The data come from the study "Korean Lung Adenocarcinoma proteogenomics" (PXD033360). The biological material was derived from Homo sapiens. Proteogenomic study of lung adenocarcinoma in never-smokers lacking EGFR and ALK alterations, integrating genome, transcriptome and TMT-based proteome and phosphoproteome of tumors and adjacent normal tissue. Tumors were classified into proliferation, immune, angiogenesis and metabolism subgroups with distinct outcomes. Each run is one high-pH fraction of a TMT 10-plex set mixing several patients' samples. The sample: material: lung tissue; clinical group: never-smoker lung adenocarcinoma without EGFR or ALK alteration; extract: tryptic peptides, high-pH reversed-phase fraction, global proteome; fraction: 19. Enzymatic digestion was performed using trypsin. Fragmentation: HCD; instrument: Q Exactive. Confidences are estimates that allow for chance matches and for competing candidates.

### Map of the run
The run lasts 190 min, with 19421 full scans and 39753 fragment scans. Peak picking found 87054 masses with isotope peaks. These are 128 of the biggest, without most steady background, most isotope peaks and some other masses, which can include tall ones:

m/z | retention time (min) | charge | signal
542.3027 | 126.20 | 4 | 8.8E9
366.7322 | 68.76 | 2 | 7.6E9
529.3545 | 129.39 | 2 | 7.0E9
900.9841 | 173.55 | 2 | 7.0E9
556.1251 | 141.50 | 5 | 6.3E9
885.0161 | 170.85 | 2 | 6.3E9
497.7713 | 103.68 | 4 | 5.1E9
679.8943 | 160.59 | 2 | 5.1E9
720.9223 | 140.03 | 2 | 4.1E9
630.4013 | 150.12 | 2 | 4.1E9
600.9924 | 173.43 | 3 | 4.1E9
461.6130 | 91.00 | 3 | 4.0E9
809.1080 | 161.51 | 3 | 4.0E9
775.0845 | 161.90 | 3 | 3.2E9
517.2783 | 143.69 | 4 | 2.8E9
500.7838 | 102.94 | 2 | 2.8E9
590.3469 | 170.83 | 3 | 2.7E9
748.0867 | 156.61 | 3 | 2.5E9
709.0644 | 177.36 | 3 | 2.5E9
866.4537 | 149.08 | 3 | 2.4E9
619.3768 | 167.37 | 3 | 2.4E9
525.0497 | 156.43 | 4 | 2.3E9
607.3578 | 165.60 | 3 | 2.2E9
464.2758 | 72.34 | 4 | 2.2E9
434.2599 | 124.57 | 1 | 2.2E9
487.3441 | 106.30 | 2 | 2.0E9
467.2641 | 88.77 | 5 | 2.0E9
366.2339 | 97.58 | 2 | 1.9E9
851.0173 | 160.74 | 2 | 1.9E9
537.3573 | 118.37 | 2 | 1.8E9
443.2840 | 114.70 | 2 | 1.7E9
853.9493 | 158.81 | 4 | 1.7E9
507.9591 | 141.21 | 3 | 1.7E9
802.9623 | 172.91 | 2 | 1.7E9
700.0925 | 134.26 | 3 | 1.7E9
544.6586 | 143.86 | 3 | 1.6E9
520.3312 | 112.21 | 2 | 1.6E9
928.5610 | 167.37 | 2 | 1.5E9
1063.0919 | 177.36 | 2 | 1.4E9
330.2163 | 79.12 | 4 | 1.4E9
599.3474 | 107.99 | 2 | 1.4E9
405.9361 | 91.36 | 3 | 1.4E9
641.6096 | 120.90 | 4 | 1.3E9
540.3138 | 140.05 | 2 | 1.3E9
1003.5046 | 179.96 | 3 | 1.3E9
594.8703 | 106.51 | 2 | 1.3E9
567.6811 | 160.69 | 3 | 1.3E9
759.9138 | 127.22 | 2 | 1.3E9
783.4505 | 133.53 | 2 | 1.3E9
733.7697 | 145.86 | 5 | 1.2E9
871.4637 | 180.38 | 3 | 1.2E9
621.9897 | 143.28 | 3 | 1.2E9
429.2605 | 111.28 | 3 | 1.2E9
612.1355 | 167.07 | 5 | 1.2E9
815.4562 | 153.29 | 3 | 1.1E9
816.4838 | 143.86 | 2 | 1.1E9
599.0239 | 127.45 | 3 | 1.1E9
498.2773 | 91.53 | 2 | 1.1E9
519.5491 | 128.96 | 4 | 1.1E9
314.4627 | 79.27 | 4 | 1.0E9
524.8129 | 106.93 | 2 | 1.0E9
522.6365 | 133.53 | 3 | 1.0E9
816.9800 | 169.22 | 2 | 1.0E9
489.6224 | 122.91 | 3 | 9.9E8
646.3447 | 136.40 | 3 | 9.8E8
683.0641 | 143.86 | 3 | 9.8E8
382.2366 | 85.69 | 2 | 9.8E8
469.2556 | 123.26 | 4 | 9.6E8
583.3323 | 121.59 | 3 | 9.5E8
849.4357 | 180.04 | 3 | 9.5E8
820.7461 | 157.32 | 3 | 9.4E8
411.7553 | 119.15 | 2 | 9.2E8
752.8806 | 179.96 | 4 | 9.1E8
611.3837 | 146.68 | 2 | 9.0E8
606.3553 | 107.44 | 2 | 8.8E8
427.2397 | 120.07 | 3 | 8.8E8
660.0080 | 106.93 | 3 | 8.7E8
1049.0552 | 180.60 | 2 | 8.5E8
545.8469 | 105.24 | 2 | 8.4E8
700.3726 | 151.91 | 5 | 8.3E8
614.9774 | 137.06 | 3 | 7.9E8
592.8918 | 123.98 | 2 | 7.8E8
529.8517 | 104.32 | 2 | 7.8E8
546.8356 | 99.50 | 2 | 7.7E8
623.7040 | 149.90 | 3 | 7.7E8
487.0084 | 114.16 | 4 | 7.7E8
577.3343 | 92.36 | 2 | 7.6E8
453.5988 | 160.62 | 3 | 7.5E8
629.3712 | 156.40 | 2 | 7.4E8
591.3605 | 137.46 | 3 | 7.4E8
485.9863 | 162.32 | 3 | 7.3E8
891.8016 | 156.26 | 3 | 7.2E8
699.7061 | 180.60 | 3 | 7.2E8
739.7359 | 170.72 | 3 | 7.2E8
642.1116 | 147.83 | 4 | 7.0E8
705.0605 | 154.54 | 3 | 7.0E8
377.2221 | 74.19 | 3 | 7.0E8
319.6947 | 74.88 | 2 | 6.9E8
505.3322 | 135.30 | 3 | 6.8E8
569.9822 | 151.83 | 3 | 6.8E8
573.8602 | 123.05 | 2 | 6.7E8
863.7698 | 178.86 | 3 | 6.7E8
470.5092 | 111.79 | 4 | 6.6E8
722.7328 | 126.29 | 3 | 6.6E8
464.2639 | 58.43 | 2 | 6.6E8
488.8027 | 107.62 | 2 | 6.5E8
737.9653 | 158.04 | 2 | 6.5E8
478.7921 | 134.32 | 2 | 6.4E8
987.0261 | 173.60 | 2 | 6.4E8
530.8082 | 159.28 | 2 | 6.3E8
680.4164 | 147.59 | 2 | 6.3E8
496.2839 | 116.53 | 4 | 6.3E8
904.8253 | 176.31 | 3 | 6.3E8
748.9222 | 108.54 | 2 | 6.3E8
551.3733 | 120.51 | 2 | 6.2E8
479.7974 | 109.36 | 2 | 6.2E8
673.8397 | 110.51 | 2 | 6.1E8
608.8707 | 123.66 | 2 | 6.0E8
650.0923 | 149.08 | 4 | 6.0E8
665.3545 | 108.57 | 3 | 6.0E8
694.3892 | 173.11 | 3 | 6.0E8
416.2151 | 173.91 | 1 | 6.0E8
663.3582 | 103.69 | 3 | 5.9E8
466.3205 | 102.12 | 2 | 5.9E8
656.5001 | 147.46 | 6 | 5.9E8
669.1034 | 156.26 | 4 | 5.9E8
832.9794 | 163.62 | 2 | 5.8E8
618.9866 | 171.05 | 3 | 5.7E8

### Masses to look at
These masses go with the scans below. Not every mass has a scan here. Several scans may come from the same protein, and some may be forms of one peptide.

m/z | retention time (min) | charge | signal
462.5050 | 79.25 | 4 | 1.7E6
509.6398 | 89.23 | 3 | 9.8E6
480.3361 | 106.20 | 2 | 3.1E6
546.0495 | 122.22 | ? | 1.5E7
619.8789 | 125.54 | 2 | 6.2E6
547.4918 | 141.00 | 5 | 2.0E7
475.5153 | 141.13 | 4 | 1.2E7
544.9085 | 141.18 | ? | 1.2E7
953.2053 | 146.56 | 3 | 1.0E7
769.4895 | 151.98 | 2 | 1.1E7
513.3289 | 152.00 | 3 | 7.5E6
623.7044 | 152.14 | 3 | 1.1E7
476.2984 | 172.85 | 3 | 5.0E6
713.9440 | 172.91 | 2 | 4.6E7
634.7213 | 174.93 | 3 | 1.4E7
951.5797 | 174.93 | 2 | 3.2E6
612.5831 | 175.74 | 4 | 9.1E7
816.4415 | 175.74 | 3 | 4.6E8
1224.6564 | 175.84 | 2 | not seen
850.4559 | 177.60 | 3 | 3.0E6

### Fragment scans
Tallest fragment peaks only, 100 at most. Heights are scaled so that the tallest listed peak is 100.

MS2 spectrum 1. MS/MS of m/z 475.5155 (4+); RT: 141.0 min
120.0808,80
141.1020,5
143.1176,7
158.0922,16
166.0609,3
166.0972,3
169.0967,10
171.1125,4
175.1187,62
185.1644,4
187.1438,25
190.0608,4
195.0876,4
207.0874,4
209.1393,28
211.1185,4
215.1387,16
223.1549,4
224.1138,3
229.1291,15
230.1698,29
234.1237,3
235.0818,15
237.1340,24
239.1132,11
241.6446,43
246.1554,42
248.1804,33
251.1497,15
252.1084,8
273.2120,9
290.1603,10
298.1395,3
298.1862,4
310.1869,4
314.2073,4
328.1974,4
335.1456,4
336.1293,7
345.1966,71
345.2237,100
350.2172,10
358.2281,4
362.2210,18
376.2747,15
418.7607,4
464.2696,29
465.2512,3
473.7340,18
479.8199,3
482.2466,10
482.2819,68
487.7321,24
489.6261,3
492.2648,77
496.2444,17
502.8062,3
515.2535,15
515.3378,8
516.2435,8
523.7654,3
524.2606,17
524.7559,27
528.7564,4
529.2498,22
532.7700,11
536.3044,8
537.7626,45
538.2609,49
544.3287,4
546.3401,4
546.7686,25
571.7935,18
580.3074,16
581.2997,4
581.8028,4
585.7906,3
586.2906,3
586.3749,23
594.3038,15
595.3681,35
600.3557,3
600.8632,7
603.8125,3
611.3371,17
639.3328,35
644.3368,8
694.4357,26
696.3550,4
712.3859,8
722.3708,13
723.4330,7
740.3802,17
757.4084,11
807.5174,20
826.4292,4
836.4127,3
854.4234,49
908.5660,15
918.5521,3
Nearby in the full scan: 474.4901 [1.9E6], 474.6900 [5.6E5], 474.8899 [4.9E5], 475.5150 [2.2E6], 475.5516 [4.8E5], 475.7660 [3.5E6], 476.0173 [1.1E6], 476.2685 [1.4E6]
Peaks accounted for: 345.2237 (y3); 120.0808 (imm. F); 492.2648 (b2); 345.1966 (b1); 482.2819 (y4); 175.1187 (y1); 538.2609 (b7-H2O^2+ iso1); 854.4234 (b5); 537.7626 (b7-H2O^2+); 241.6446 (y4^2+); 246.1554 (y2); 595.3681 (y5); 639.3328 (b3); 230.1698 (intact tag); 464.2696 (a2); 209.1393 (internal HV-CO); 694.4357 (y6); 187.1438 (internal TL-CO); 546.7686 (b7^2+); 237.1340 (internal HV); 487.7321 (b6-NH3^2+); 807.5174 (y7); 740.3802 (b4); 496.2444 (b6^2+); 611.3371 (a3); 215.1387 (internal TL); 158.0922 (y1-NH3); 229.1291 (y2-NH3); 251.1497 (internal LH); 594.3038 (b8-H2O^2+); 908.5660 (y8); 722.3708 (b4-H2O); 239.1132 (internal HT); 350.2172 (internal VLH); 252.1084 (internal NH); 644.3368 (b9-NH3^2+); 712.3859 (a4); 143.1176 (internal VA-CO); 298.1862 (y5^2+); 314.2073 (internal TLV); 171.1125 (internal VA); 328.1974 (y3-NH3); 211.1185 (internal HT-CO); 826.4292 (a5); 223.1549 (internal LH-CO); 465.2512 (y4-NH3); 224.1138 (internal NH-CO); 836.4127 (b5-H2O)
Match: [TMT6plex]-DFFTNHTLVLHVAR (prob. 0.99)

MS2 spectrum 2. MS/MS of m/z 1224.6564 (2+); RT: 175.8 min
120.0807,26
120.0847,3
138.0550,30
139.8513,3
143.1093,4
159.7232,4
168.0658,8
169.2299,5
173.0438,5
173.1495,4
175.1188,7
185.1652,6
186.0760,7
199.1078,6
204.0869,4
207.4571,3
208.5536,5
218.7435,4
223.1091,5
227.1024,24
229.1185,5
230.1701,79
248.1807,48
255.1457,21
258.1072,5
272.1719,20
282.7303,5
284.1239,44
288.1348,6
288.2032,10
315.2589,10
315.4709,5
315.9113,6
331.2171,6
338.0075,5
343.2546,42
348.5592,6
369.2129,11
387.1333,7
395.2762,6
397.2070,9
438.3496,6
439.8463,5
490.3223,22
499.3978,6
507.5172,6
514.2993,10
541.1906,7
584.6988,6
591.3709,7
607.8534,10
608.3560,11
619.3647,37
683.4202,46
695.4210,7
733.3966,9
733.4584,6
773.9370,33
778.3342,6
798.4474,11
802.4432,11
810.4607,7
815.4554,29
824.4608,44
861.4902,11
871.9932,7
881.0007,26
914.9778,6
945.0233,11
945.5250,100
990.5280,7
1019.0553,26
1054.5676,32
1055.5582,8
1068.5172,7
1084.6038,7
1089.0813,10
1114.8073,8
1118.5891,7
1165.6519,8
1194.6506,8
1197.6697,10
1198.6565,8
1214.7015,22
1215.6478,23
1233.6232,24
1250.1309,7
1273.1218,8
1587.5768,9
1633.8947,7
Peaks accounted for: 230.1701 (intact tag); 683.4202 (y6); 343.2546 (b1); 619.3647 (b3); 120.0807 (imm. F); 1233.6232 (b8); 1215.6478 (precursor-NH3^2+); 1214.7015 (y10); 490.3223 (b2); 255.1457 (y2-NH3); 272.1719 (y2); 798.4474 (y7); 861.4902 (b5); 608.3560 (y10^2+ iso1); 315.2589 (a1); 1197.6697 (y10-NH3); 607.8534 (y10^2+); 1118.5891 (b7); 990.5280 (b6); 591.3709 (a3); 175.1188 (y1); 914.9778 (y15^2+)
Match: [TMT6plex]-LFELEEQDLFRDIQGLPR picked at isotope +1 (prob. 0.99)

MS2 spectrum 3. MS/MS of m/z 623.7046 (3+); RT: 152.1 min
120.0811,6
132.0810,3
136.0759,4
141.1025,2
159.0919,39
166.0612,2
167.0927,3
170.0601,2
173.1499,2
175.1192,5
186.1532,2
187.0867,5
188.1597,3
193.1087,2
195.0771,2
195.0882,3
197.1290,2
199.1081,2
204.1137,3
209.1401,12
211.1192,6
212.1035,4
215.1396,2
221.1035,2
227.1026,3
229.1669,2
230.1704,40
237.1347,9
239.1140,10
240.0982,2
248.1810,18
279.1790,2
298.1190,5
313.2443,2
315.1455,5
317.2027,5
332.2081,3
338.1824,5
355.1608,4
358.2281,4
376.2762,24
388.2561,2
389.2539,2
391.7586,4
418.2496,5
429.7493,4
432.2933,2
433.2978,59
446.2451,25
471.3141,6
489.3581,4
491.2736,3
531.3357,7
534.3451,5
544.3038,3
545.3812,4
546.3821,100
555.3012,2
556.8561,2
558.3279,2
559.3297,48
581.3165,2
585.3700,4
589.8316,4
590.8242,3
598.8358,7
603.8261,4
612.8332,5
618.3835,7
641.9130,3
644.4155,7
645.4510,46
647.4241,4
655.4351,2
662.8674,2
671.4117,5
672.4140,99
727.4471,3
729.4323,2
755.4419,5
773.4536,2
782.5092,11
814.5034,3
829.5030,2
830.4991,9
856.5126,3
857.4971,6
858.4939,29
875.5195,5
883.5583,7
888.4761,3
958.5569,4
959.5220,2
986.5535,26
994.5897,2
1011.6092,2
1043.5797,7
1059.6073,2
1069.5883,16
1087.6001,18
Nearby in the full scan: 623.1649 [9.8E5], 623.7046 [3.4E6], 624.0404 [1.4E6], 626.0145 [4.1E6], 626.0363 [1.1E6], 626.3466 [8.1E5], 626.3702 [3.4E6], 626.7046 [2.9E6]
Peaks accounted for: 546.3821 (y3); 672.4140 (b4); 433.2978 (y2); 559.3297 (b3); 645.4510 (y4); 230.1704 (intact tag); 159.0919 (imm. W); 858.4939 (b5); 986.5535 (b6); 446.2451 (b2); 376.2762 (y1); 1087.6001 (b7); 1069.5883 (b7-H2O); 209.1401 (internal HV-CO); 782.5092 (y5); 239.1140 (internal TH); 830.4991 (a5); 237.1347 (internal HV); 531.3357 (a3); 644.4155 (a4); 883.5583 (y6); 211.1192 (internal TH-CO); 315.1455 (internal WQ); 317.2027 (b1); 612.8332 (b8^2+); 338.1824 (internal THV); 418.2496 (a2); 391.7586 (y5^2+); 958.5569 (a6); 603.8261 (b8-H2O^2+); 221.1035 (internal TH-H2O); 994.5897 (y7-NH3); 1059.6073 (a7); 1011.6092 (y7)
Match: [TMT6plex]-SELLWQTHVLGK[TMT6plex] (prob. 0.99)

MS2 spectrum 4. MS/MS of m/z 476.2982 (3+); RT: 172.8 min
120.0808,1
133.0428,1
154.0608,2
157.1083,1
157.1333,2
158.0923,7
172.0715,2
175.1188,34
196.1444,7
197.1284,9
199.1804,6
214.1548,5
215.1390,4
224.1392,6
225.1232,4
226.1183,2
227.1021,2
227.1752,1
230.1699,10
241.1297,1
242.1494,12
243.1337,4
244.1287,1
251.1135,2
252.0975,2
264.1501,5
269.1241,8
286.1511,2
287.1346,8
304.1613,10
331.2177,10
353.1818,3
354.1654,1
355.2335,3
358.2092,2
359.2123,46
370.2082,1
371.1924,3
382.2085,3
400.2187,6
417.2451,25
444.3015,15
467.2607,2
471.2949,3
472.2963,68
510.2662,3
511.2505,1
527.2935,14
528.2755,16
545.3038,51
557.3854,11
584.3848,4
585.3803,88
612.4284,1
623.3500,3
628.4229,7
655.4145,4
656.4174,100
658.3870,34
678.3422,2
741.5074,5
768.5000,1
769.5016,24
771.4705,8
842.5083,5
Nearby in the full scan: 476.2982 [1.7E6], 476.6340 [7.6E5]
Peaks accounted for: 656.4174 (b4); 585.3803 (b3); 472.2963 (b2); 545.3038 (y4); 359.2123 (b1); 658.3870 (y5); 175.1188 (y1); 417.2451 (y3); 769.5016 (b5); 528.2755 (y4-NH3); 444.3015 (a2); 527.2935 (y4-H2O); 242.1494 (internal IQ); 557.3854 (a3); 331.2177 (a1); 230.1699 (intact tag); 304.1613 (y2); 771.4705 (y6); 287.1346 (y2-NH3); 628.4229 (a4); 158.0923 (y1-NH3); 400.2187 (y3-NH3); 199.1804 (internal LL-CO); 214.1548 (internal IQ-CO); 264.1501 (y4-H2O^2+); 741.5074 (a5); 842.5083 (y7); 225.1232 (internal LE-H2O); 243.1337 (internal LE); 215.1390 (internal LE-CO); 355.2335 (internal LIQ); 353.1818 (internal QLE-H2O); 371.1924 (internal QLE); 286.1511 (y2-H2O); 157.1083 (y1-H2O); 227.1752 (internal LL)
Match: [TMT6plex]-ELLALIQLER (prob. 0.99)

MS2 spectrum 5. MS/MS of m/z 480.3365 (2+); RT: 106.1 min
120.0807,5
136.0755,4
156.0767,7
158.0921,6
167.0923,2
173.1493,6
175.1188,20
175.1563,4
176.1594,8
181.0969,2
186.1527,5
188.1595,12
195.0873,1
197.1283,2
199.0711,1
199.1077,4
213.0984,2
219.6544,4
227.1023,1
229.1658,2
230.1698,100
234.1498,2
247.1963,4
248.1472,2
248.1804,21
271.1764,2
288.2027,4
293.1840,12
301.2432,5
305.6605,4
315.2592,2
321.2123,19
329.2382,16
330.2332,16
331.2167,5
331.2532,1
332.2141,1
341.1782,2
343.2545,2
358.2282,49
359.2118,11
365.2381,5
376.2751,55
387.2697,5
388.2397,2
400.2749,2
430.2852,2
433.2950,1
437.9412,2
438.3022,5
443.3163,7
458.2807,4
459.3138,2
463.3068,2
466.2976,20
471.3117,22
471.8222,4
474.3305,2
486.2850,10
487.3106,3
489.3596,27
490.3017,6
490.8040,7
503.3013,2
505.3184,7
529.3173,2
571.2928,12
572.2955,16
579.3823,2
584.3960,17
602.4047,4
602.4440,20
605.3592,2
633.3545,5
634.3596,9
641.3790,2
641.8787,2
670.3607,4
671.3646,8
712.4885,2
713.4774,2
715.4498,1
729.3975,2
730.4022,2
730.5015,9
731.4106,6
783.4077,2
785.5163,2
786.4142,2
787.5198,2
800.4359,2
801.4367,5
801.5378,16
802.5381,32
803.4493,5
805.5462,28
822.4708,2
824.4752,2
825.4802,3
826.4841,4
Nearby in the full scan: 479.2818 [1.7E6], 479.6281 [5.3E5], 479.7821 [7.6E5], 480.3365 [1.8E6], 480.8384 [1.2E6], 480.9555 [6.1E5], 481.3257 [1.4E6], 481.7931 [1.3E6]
Peaks accounted for: none made
Match: unknown

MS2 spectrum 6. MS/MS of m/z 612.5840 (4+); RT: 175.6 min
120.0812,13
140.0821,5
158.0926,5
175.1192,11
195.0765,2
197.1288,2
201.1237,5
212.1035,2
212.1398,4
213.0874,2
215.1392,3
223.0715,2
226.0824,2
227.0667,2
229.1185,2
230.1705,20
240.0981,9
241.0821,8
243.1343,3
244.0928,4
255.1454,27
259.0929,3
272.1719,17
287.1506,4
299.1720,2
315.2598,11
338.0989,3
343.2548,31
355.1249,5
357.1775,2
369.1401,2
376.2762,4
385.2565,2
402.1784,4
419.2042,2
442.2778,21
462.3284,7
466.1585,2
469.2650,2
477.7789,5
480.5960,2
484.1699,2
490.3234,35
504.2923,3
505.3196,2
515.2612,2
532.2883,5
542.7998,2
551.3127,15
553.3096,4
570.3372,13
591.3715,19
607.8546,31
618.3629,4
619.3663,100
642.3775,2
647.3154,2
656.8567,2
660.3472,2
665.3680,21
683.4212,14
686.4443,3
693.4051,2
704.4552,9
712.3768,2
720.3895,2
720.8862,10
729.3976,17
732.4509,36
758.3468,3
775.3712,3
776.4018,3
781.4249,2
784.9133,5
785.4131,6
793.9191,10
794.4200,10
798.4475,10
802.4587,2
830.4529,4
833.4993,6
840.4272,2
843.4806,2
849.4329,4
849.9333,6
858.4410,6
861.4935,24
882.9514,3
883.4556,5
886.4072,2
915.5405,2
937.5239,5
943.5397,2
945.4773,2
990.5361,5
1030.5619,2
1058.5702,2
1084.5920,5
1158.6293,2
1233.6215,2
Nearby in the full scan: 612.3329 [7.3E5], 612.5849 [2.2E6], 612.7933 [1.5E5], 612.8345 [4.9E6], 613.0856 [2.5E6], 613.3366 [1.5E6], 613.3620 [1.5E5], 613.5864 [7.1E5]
Peaks accounted for: 619.3663 (b3); 732.4509 (b4); 490.3234 (b2); 343.2548 (b1); 607.8546 (y10^2+); 255.1454 (y2-NH3); 861.4935 (b5); 442.2778 (y4); 665.3680 (y11^2+); 230.1705 (intact tag); 591.3715 (a3); 729.3976 (y12^2+); 272.1719 (y2); 551.3127 (y9^2+); 683.4212 (y6); 570.3372 (y5); 120.0812 (imm. F); 175.1192 (y1); 315.2598 (a1); 794.4200 (y13^2+ iso1); 798.4475 (y7); 720.8862 (y12-NH3^2+); 793.9191 (y13^2+); 704.4552 (a4); 241.0821 (internal EE-H2O); 462.3284 (a2); 785.4131 (y13-NH3^2+); 833.4993 (a5); 858.4410 (y14^2+); 849.9333 (y14-NH3^2+); 201.1237 (internal DL-CO); 937.5239 (y8-NH3); 1084.5920 (y9-NH3); 477.7789 (y8^2+); 990.5361 (b6); 883.4556 (b12^2+ iso1); 784.9133 (y13-H2O^2+); 532.2883 (internal DLFR); 158.0926 (y1-NH3); 849.4329 (y14-H2O^2+); 553.3096 (y5-NH3); 244.0928 (internal QD); 882.9514 (b12^2+); 215.1392 (internal EL-CO); 259.0929 (internal EE); 243.1343 (internal EL); 542.7998 (y9-NH3^2+); 781.4249 (y7-NH3); 229.1185 (internal DL); 385.2565 (y3); 299.1720 (internal IQG); 656.8567 (y11-NH3^2+); 419.2042 (internal FRD); 720.3895 (y12-H2O^2+); 1233.6215 (b8); 469.2650 (y8-NH3^2+); 357.1775 (internal QDL); 843.4806 (b5-H2O)
Match: [TMT6plex]-LFELEEQDLFRDIQGLPR (prob. 0.99)

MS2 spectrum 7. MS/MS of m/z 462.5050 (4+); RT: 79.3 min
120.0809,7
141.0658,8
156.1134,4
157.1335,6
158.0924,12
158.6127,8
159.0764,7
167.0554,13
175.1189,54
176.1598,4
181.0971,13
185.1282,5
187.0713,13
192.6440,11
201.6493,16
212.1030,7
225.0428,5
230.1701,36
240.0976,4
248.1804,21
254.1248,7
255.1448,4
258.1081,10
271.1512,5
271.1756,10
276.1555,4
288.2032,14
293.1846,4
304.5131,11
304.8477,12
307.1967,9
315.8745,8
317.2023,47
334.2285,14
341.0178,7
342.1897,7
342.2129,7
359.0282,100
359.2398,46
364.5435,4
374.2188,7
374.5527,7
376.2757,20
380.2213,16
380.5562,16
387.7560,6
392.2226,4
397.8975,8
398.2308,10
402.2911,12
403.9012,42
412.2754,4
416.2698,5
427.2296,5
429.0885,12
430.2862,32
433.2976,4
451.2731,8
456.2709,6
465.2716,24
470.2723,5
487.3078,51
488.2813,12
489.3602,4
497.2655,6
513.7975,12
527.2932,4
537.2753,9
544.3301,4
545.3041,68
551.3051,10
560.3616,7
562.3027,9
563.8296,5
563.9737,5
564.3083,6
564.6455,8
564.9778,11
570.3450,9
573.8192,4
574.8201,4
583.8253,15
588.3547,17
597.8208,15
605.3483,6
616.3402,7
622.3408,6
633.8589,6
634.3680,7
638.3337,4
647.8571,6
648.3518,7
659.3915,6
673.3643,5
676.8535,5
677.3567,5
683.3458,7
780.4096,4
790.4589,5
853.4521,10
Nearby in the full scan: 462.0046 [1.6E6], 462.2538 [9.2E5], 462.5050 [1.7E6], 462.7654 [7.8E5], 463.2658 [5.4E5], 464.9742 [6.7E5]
Peaks accounted for: 545.3041 (y5); 175.1189 (y1); 487.3078 (b3); 317.2023 (b1); 359.2398 (y3); 230.1701 (intact tag); 430.2862 (b2); 465.2716 (b7^2+); 588.3547 (b4); 288.2032 (y2); 158.0924 (y1-NH3); 402.2911 (a2); 488.2813 (y4); 513.7975 (b8^2+); 258.1081 (internal AGE); 271.1756 (y2-NH3); 853.4521 (y9-CH4SO); 570.3450 (b4-H2O); 537.2753 (y10^2+); 342.1897 (internal ANR); 560.3616 (a4); 342.2129 (y3-NH3); 616.3402 (y6); 456.2709 (b7-H2O^2+); 659.3915 (b5); 673.3643 (y7); 470.2723 (y4-H2O); 240.0976 (internal AGE-H2O); 527.2932 (y5-H2O); 412.2754 (b2-H2O)
Match: [TMT6plex]-SIGTANRPM[Oxidation]GAGEALR picked at isotope +1 (prob. 0.90)

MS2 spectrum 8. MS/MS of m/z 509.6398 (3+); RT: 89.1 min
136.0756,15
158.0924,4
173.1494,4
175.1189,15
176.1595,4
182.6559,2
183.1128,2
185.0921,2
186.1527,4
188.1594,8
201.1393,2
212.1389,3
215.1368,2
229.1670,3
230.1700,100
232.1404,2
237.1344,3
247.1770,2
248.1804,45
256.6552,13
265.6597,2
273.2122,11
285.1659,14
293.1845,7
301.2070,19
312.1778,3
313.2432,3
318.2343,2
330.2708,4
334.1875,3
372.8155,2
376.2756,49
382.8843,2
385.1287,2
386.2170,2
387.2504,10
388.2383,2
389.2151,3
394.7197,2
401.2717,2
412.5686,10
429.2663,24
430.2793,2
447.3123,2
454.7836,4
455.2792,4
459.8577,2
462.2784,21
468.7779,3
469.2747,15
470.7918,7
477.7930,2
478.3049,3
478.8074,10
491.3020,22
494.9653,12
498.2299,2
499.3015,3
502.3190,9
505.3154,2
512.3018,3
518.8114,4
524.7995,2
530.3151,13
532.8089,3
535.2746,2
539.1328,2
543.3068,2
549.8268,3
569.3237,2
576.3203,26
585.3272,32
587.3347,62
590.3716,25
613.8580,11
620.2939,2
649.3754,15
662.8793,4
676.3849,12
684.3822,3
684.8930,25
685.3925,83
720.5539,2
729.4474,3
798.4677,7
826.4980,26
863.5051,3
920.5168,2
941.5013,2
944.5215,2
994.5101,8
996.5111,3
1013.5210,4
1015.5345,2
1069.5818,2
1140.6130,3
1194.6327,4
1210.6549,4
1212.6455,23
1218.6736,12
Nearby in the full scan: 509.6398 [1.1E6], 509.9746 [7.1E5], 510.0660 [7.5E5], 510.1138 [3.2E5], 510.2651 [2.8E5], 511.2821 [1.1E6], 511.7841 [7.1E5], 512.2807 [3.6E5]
Peaks accounted for: 230.1700 (intact tag); 587.3347 (b4); 376.2756 (y1); 826.4980 (y5-NH3); 576.3203 (b9^2+); 590.3716 (y3); 429.2663 (b2); 491.3020 (y2); 462.2784 (y6-NH3^2+); 301.2070 (b1); 469.2747 (b7^2+); 530.3151 (b3); 613.8580 (y9^2+); 273.2122 (a1); 502.3190 (a3); 470.7918 (y6^2+); 518.8114 (b8^2+); 499.3015 (y7^2+); 549.8268 (y8^2+); 729.4474 (y4-NH3); 512.3018 (b3-H2O); 684.3822 (b5); 569.3237 (b4-H2O); 401.2717 (a2); 920.5168 (b7-NH3)
Match: [TMT6plex]-AQTGPPRVDK[TMT6plex] (prob. 0.99)

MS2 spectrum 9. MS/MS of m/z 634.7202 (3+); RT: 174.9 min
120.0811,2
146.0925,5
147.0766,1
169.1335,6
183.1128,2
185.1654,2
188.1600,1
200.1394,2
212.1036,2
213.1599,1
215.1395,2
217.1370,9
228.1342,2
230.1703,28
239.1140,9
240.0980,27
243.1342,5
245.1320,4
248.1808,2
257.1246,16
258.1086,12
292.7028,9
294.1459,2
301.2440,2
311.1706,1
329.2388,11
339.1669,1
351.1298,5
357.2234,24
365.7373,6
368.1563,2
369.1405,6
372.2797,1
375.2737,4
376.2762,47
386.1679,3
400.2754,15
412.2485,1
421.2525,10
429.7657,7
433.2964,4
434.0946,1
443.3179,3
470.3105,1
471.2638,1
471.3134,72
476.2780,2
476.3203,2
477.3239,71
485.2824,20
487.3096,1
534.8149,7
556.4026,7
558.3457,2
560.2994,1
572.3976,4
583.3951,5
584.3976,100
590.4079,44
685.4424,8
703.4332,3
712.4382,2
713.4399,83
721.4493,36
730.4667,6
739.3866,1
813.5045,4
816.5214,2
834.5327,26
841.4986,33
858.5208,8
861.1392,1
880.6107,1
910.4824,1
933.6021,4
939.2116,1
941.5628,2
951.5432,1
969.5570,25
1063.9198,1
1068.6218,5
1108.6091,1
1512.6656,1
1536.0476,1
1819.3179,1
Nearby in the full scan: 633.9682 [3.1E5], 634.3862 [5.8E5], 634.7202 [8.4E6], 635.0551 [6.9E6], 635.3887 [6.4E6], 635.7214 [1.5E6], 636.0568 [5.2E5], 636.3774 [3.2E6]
Peaks accounted for: 584.3976 (b4); 713.4399 (b5); 471.3134 (b3); 477.3239 (y2); 376.2762 (y1); 590.4079 (y3); 721.4493 (y4); 841.4986 (b6); 230.1703 (intact tag); 240.0980 (internal EQ-H2O); 834.5327 (y5); 969.5570 (b7); 257.1246 (internal QQ); 400.2754 (b2); 258.1086 (internal EQ); 329.2388 (b1); 217.1370 (internal LM-CO); 685.4424 (a5); 556.4026 (a4); 1068.6218 (b8); 243.1342 (internal LE); 813.5045 (a6); 245.1320 (internal LM); 572.3976 (y3-H2O); 933.6021 (y6); 386.1679 (internal EQQ); 443.3179 (a3); 703.4332 (y4-H2O); 816.5214 (y5-H2O); 185.1654 (internal VL-CO); 301.2440 (a1); 941.5628 (a7); 368.1563 (internal EQQ-H2O); 200.1394 (internal QV-CO); 215.1395 (internal LT); 228.1342 (internal QV); 213.1599 (internal VL); 951.5432 (b7-H2O); 372.2797 (a2)
Match: [TMT6plex]-VAALEQQVLMLTK[TMT6plex] (prob. 0.99)

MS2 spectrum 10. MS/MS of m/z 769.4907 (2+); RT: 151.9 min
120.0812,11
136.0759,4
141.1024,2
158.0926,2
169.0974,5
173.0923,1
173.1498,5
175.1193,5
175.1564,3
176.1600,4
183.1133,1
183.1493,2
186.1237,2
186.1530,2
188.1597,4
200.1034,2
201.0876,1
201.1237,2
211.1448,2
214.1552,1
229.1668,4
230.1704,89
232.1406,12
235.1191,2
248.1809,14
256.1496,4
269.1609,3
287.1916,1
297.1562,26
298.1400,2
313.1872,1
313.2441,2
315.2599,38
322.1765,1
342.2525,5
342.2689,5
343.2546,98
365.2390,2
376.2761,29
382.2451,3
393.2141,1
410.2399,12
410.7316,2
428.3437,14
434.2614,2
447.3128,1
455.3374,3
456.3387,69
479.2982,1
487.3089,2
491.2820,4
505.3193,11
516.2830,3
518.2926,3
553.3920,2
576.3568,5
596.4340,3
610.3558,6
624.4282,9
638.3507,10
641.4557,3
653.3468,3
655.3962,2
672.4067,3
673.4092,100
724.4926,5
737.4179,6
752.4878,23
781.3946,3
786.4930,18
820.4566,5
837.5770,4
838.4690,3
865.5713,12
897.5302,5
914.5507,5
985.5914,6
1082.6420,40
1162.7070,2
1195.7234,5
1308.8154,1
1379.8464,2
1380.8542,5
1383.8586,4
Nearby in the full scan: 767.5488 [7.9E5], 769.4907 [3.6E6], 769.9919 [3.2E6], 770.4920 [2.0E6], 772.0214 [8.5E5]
Peaks accounted for: 673.4092 (y4); 343.2546 (b1); 230.1704 (intact tag); 456.3387 (b2); 1082.6420 (y8); 315.2599 (a1); 376.2761 (y1); 297.1562 (internal PAQ); 752.4878 (b5); 786.4930 (y5); 428.3437 (a2); 865.5713 (b6); 410.2399 (internal LPAQ); 505.3193 (y2); 624.4282 (b4); 985.5914 (y7); 1195.7234 (y9); 576.3568 (y3); 724.4926 (a5); 897.5302 (y6-NH3); 914.5507 (y6); 169.0974 (internal PA); 837.5770 (a6); 596.4340 (a4); 1162.7070 (b9); 141.1024 (internal PA-CO); 211.1448 (internal LP); 298.1400 (internal PAE); 200.1034 (internal AQ); 487.3089 (y2-H2O); 655.3962 (y4-H2O); 183.1493 (internal LP-CO); 553.3920 (b3); 173.0923 (internal AE-CO); 313.1872 (internal AQL); 201.0876 (internal AE)
Match: [TMT6plex]-LLPAQLPAEK[TMT6plex] (prob. 0.99)

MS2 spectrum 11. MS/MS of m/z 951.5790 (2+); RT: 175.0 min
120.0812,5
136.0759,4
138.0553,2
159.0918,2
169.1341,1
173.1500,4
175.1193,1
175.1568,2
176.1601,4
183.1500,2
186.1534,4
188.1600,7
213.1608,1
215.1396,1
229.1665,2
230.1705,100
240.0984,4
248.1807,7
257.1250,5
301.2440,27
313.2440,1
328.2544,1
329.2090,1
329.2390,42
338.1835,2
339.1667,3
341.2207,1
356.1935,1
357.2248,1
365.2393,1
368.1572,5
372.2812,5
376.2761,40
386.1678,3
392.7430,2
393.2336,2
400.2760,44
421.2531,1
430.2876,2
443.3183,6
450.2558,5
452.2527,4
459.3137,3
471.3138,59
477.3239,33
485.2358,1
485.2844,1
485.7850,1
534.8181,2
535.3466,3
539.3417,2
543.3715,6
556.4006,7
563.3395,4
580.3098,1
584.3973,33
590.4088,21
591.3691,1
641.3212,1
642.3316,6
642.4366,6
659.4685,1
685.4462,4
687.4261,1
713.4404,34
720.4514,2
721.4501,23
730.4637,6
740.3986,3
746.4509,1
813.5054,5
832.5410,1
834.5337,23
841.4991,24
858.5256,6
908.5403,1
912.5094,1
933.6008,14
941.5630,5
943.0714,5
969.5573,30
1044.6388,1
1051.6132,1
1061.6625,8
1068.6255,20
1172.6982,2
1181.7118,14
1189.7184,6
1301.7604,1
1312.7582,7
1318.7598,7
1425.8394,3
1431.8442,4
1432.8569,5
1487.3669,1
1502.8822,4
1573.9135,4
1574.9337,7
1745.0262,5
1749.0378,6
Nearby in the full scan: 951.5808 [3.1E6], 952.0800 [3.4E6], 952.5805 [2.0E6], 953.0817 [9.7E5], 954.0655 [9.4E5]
Same neutral mass as scan 9, in a different charge state and at about the same time. The peaks in common include scan 9's b7, b8, y1, y2, y3, y4, y5 and y6.
Peaks accounted for: 230.1705 (intact tag); 471.3138 (b3); 400.2760 (b2); 329.2390 (b1); 376.2761 (y1); 713.4404 (b5); 477.3239 (y2); 584.3973 (b4); 969.5573 (b7); 301.2440 (a1); 841.4991 (b6); 721.4501 (y4); 834.5337 (y5); 590.4088 (y3); 1068.6255 (b8); 1181.7118 (b9); 933.6008 (y6); 1061.6625 (y7); 1312.7582 (b10); 1318.7598 (y9); 556.4006 (a4); 443.3183 (a3); 1189.7184 (y8); 1432.8569 (y10 iso1); 368.1572 (internal EQQ-H2O); 941.5630 (a7); 943.0714 (precursor-NH3^2+); 257.1250 (internal QQ); 372.2812 (a2); 813.5054 (a6); 685.4462 (a5); 1573.9135 (y12); 1502.8822 (y11); 1431.8442 (y10); 459.3137 (y2-H2O); 1425.8394 (b11); 386.1678 (internal EQQ); 1172.6982 (y8-NH3); 1044.6388 (y7-NH3); 213.1608 (internal VL); 341.2207 (internal QVL); 356.1935 (internal QQV); 215.1396 (internal LT); 485.2358 (internal EQQV)
Match: [TMT6plex]-VAALEQQVLMLTK[TMT6plex] (prob. 0.99)

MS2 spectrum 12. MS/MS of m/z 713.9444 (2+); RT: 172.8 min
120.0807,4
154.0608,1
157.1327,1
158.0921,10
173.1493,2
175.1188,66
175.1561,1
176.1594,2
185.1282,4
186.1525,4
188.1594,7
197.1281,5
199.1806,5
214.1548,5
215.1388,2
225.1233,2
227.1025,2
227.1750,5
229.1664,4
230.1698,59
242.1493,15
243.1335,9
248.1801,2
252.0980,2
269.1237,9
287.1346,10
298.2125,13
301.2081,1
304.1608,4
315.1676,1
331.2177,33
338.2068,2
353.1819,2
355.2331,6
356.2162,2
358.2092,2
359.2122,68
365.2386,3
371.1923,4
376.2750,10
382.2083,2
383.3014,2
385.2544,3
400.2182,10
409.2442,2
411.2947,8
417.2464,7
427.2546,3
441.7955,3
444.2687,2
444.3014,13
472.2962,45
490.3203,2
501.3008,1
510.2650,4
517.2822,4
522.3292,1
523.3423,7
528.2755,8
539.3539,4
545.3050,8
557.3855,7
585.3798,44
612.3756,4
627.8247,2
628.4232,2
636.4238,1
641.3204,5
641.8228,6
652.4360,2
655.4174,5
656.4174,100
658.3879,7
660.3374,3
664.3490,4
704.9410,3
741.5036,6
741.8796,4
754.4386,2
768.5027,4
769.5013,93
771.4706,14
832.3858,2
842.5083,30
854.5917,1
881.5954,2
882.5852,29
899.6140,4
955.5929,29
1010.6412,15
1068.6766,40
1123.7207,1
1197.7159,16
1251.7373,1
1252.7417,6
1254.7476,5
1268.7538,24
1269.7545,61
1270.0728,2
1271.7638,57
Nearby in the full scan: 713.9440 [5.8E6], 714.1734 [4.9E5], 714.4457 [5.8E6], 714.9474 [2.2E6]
Same neutral mass as scan 4, in a different charge state and at about the same time. The peaks in common include scan 4's b5, y1, y2, y3, y4, y5, y6 and y7.
Peaks accounted for: 656.4174 (b4); 769.5013 (b5); 359.2122 (b1); 175.1188 (y1); 230.1698 (intact tag); 472.2962 (b2); 585.3798 (b3); 1068.6766 (y9); 331.2177 (a1); 842.5083 (y7); 955.5929 (y8); 882.5852 (b6); 1010.6412 (b7); 242.1493 (internal IQ); 771.4706 (y6); 298.2125 (internal LLA); 444.3014 (a2); 287.1346 (y2-NH3); 158.0921 (y1-NH3); 400.2182 (y3-NH3); 243.1335 (internal LE); 528.2755 (y4-NH3); 411.2947 (internal LLAL); 545.3050 (y4); 658.3879 (y5); 557.3855 (a3); 417.2464 (y3); 741.5036 (a5); 355.2331 (internal LIQ); 227.1750 (internal LL); 199.1806 (internal LL-CO); 214.1548 (internal IQ-CO); 371.1923 (internal QLE); 304.1608 (y2); 185.1282 (internal LA); 704.9410 (precursor-H2O^2+); 628.4232 (a4); 215.1388 (internal LE-CO); 353.1819 (internal QLE-H2O); 225.1233 (internal LE-H2O); 754.4386 (y6-NH3); 854.5917 (a6); 1123.7207 (b8); 157.1327 (internal LA-CO)
Match: [TMT6plex]-ELLALIQLER (prob. 0.99)

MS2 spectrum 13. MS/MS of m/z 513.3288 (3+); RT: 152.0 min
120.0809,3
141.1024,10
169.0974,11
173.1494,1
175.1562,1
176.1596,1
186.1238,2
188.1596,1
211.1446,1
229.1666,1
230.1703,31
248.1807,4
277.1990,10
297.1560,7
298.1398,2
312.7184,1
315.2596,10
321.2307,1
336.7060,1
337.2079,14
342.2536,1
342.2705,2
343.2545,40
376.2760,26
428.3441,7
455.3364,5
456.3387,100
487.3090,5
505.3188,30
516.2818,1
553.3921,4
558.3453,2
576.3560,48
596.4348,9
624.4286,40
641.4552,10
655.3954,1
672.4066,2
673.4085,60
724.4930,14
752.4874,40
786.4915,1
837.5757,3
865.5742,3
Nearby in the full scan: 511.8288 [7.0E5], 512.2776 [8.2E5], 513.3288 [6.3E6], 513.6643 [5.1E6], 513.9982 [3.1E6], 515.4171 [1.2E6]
The same neutral mass as scan 10, in a different charge state and at about the same time. Shared peaks include scan 10's b4, b5, b6, y1, y2, y3, y4 and y5.
Peaks accounted for: 456.3387 (b2); 673.4085 (y4); 576.3560 (y3); 624.4286 (b4); 343.2545 (b1); 752.4874 (b5); 230.1703 (intact tag); 505.3188 (y2); 376.2760 (y1); 724.4930 (a5); 337.2079 (y4^2+); 169.0974 (internal PA); 141.1024 (internal PA-CO); 315.2596 (a1); 596.4348 (a4); 428.3441 (a2); 297.1560 (internal PAQ); 487.3090 (y2-H2O); 553.3921 (b3); 865.5742 (b6); 837.5757 (a6); 558.3453 (y3-H2O); 298.1398 (internal PAE); 655.3954 (y4-H2O); 786.4915 (y5); 211.1446 (internal LP)
Match: [TMT6plex]-LLPAQLPAEK[TMT6plex] (prob. 0.99)

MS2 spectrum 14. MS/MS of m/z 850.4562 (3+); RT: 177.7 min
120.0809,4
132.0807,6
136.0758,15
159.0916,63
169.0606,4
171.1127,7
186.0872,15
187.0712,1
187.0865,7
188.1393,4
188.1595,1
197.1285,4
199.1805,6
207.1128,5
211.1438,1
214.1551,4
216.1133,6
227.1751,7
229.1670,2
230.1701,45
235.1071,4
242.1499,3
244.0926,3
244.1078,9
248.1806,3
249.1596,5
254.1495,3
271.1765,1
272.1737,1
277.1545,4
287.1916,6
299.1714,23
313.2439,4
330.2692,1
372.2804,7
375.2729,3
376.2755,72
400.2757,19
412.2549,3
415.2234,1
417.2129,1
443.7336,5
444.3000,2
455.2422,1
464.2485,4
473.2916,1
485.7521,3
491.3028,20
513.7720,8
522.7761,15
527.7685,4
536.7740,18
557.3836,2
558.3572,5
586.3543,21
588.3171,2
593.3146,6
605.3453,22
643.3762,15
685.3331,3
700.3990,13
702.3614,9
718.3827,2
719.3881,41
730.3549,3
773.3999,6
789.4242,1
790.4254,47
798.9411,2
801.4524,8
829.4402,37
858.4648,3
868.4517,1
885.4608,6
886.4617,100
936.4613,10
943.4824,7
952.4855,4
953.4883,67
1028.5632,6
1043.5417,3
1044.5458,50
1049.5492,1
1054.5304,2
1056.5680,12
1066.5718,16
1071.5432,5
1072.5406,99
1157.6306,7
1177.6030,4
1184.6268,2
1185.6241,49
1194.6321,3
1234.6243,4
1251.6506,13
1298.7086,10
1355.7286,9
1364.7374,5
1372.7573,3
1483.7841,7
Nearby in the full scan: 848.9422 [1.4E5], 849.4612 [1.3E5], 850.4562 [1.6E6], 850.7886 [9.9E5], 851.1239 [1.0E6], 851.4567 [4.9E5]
Peaks accounted for: 886.4617 (b7); 1072.5406 (b8); 376.2755 (y1); 953.4883 (y6); 159.0916 (imm. W); 1044.5458 (a8); 1185.6241 (b9); 790.4254 (y5); 230.1701 (intact tag); 719.3881 (y4); 829.4402 (b6); 299.1714 (internal LGQ); 605.3453 (y3); 586.3543 (b3); 491.3028 (y2); 400.2757 (b2); 1066.5718 (y7); 186.0872 (internal GQ); 643.3762 (b4); 136.0758 (imm. Y); 1251.6506 (y9); 700.3990 (b5); 1298.7086 (b10); 936.4613 (y6-NH3); 244.1078 (internal WG); 702.3614 (y4-NH3); 1355.7286 (b11); 1157.6306 (a9); 1483.7841 (b12); 171.1127 (internal LG); 372.2804 (a2); 227.1751 (internal IL); 773.3999 (y5-NH3); 216.1133 (internal WG-CO); 287.1916 (b1); 199.1805 (internal IL-CO); 249.1596 (internal IY-CO); 1364.7374 (y10); 558.3572 (a3); 207.1128 (internal YA-CO); 1234.6243 (y9-NH3); 277.1545 (internal IY); 169.0606 (internal GE-H2O); 1177.6030 (y8-NH3); 214.1551 (internal QI-CO); 235.1071 (internal YA); 412.2549 (internal ILGQ); 1194.6321 (y8); 242.1499 (internal QI); 858.4648 (a7); 244.0926 (internal GGE); 588.3171 (y3-NH3); 1054.5304 (b8-H2O); 187.0712 (internal GE); 473.2916 (y2-H2O); 868.4517 (b7-H2O); 1049.5492 (y7-NH3)
Match: [TMT6plex]-GLWGGEGWILGQIYANNDK[TMT6plex] (prob. 0.99)

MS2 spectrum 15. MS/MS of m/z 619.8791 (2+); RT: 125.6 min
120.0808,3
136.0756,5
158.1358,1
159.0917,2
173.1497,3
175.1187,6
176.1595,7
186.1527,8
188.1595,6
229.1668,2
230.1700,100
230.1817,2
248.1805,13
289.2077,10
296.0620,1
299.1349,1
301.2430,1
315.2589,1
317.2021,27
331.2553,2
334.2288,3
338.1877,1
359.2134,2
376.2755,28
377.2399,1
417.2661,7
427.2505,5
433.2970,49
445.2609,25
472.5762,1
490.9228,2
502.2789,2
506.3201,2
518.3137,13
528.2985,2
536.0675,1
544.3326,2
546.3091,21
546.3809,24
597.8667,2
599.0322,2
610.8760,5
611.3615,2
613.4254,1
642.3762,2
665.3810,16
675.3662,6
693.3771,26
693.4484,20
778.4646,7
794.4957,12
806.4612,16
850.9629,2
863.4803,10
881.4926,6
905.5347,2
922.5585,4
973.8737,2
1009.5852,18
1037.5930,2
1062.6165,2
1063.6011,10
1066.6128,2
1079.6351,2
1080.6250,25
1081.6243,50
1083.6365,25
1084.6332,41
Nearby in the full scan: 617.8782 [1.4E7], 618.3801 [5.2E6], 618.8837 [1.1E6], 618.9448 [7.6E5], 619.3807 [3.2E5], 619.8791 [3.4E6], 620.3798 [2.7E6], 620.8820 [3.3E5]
Peaks accounted for: 230.1700 (intact tag); 433.2970 (y2); 376.2755 (y1); 317.2021 (b1); 693.3771 (b4); 445.2609 (b2); 546.3809 (y3); 546.3091 (b3); 693.4484 (y4); 806.4612 (b5); 665.3810 (a4); 518.3137 (a3); 794.4957 (y5); 289.2077 (a1); 863.4803 (b6); 778.4646 (a5); 417.2661 (a2); 675.3662 (b4-H2O); 427.2505 (b2-H2O); 610.8760 (precursor-H2O^2+); 922.5585 (y6); 120.0808 (imm. F); 528.2985 (b3-H2O); 611.3615 (precursor-NH3^2+); 905.5347 (y6-NH3)
Match: [TMT6plex]-SQTFLGK[TMT6plex] (prob. 0.99)

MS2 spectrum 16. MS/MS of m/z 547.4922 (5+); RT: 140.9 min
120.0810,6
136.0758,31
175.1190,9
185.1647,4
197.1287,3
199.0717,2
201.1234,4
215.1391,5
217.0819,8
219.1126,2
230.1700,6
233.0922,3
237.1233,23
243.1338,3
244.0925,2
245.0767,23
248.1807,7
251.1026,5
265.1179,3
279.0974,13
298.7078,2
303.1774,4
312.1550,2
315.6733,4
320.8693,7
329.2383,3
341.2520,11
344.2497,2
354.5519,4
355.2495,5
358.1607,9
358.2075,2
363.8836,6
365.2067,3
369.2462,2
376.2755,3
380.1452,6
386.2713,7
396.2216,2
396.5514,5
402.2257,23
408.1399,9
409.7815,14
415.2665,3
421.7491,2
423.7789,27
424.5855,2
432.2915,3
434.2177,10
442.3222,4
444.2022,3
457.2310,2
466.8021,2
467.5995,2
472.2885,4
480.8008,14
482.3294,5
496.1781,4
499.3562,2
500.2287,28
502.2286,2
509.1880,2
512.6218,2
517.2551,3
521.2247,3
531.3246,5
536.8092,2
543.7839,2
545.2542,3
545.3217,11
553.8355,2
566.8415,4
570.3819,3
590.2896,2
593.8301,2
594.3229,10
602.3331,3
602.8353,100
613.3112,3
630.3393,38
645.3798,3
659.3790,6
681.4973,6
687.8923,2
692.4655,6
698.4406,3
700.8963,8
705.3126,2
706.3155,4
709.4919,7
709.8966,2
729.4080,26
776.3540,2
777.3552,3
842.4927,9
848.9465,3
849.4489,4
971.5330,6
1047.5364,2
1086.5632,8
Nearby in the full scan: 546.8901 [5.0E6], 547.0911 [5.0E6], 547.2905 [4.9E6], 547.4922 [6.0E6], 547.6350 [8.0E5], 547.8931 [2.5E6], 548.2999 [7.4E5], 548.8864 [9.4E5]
Peaks accounted for: 602.8353 (b8^2+); 630.3393 (y5-CH4SO); 136.0758 (imm. Y); 423.7789 (b5^2+); 729.4080 (y6-CH4SO); 237.1233 (internal TY-CO); 402.2257 (b8^3+); 245.0767 (internal ED); 480.8008 (b6^2+); 279.0974 (internal YD); 545.3217 (b7^2+); 434.2177 (y3); 594.3229 (b8-NH3^2+); 358.1607 (internal EDI); 842.4927 (y7-CH4SO); 408.1399 (internal YDE); 175.1190 (y1); 700.8963 (b10-H2O^2+); 217.0819 (internal ED-CO); 1086.5632 (y9-CH4SO); 320.8693 (b6^3+); 386.2713 (b1); 709.4919 (b4); 659.3790 (b9^2+); 230.1700 (intact tag); 971.5330 (y8-CH4SO); 692.4655 (b4-NH3); 380.1452 (internal TYD); 363.8836 (b7^3+); 681.4973 (a4); 215.1391 (internal IT); 482.3294 (b2-NH3); 355.2495 (b4^2+); 251.1026 (internal YD-CO); 303.1774 (y2); 496.1781 (internal HNED); 472.2885 (b6-NH3^2+); 706.3155 (internal PIHNED); 849.4489 (b12^2+ iso1); 243.1338 (internal EL); 197.1287 (internal IT-H2O); 517.2551 (y4-CH4SO); 521.2247 (internal YDEL); 265.1179 (internal TY); 415.2665 (b5-NH3^2+); 848.9465 (b12^2+); 709.8966 (b10^2+); 593.8301 (b8-H2O^2+); 499.3562 (b2); 457.2310 (internal DELV); 244.0925 (internal NE); 536.8092 (b7-NH3^2+); 509.1880 (internal TYDE); 298.7078 (b3^2+)
Match: [TMT6plex]-RIPIHNEDITYDELVLM[Oxidation]MQR picked at isotope +2 (prob. 0.85)

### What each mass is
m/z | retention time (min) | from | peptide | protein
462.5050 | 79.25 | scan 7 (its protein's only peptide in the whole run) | [TMT6plex]-SIGTANRPM[Oxidation]GAGEALR picked at isotope +1 | ILF3 (rests on one peptide)
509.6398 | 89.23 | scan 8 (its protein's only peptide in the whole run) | [TMT6plex]-AQTGPPRVDK[TMT6plex] | OPLAH (rests on one peptide)
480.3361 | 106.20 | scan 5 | unlabelled | -
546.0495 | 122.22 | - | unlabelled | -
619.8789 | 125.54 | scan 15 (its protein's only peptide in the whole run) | [TMT6plex]-SQTFLGK[TMT6plex] | ARHGEF35 (or a close relative) (rests on one peptide)
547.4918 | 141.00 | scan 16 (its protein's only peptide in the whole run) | [TMT6plex]-RIPIHNEDITYDELVLM[Oxidation]MQR picked at isotope +2 | TFG (rests on one peptide)
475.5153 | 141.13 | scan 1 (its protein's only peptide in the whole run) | [TMT6plex]-DFFTNHTLVLHVAR | PADI4 (rests on one peptide)
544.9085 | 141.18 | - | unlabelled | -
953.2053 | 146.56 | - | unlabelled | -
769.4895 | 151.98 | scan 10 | [TMT6plex]-LLPAQLPAEK[TMT6plex] | ECM1
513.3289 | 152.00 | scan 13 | [TMT6plex]-LLPAQLPAEK[TMT6plex] | ECM1
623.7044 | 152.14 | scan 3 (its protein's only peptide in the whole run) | [TMT6plex]-SELLWQTHVLGK[TMT6plex] | ZNF830 (rests on one peptide)
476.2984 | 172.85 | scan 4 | [TMT6plex]-ELLALIQLER | ECM1
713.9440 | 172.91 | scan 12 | [TMT6plex]-ELLALIQLER | ECM1
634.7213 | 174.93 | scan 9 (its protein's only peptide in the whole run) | [TMT6plex]-VAALEQQVLMLTK[TMT6plex] | TBC1D2 (rests on one peptide)
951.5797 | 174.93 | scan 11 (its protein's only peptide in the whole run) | [TMT6plex]-VAALEQQVLMLTK[TMT6plex] | TBC1D2 (rests on one peptide)
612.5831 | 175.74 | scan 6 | [TMT6plex]-LFELEEQDLFRDIQGLPR | EHD2
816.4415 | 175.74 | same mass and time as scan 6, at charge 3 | [TMT6plex]-LFELEEQDLFRDIQGLPR | EHD2
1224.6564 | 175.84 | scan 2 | [TMT6plex]-LFELEEQDLFRDIQGLPR picked at isotope +1 | EHD2
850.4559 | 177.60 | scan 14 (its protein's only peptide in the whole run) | [TMT6plex]-GLWGGEGWILGQIYANNDK[TMT6plex] | MRPL28 (rests on one peptide)

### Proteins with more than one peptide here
- Scans 4, 10, 12 and 13: 2 peptides of Extracellular matrix protein 1 (ECM1, Q16610). These scans cover residues 91-100 and 334-343 of its 540 residues.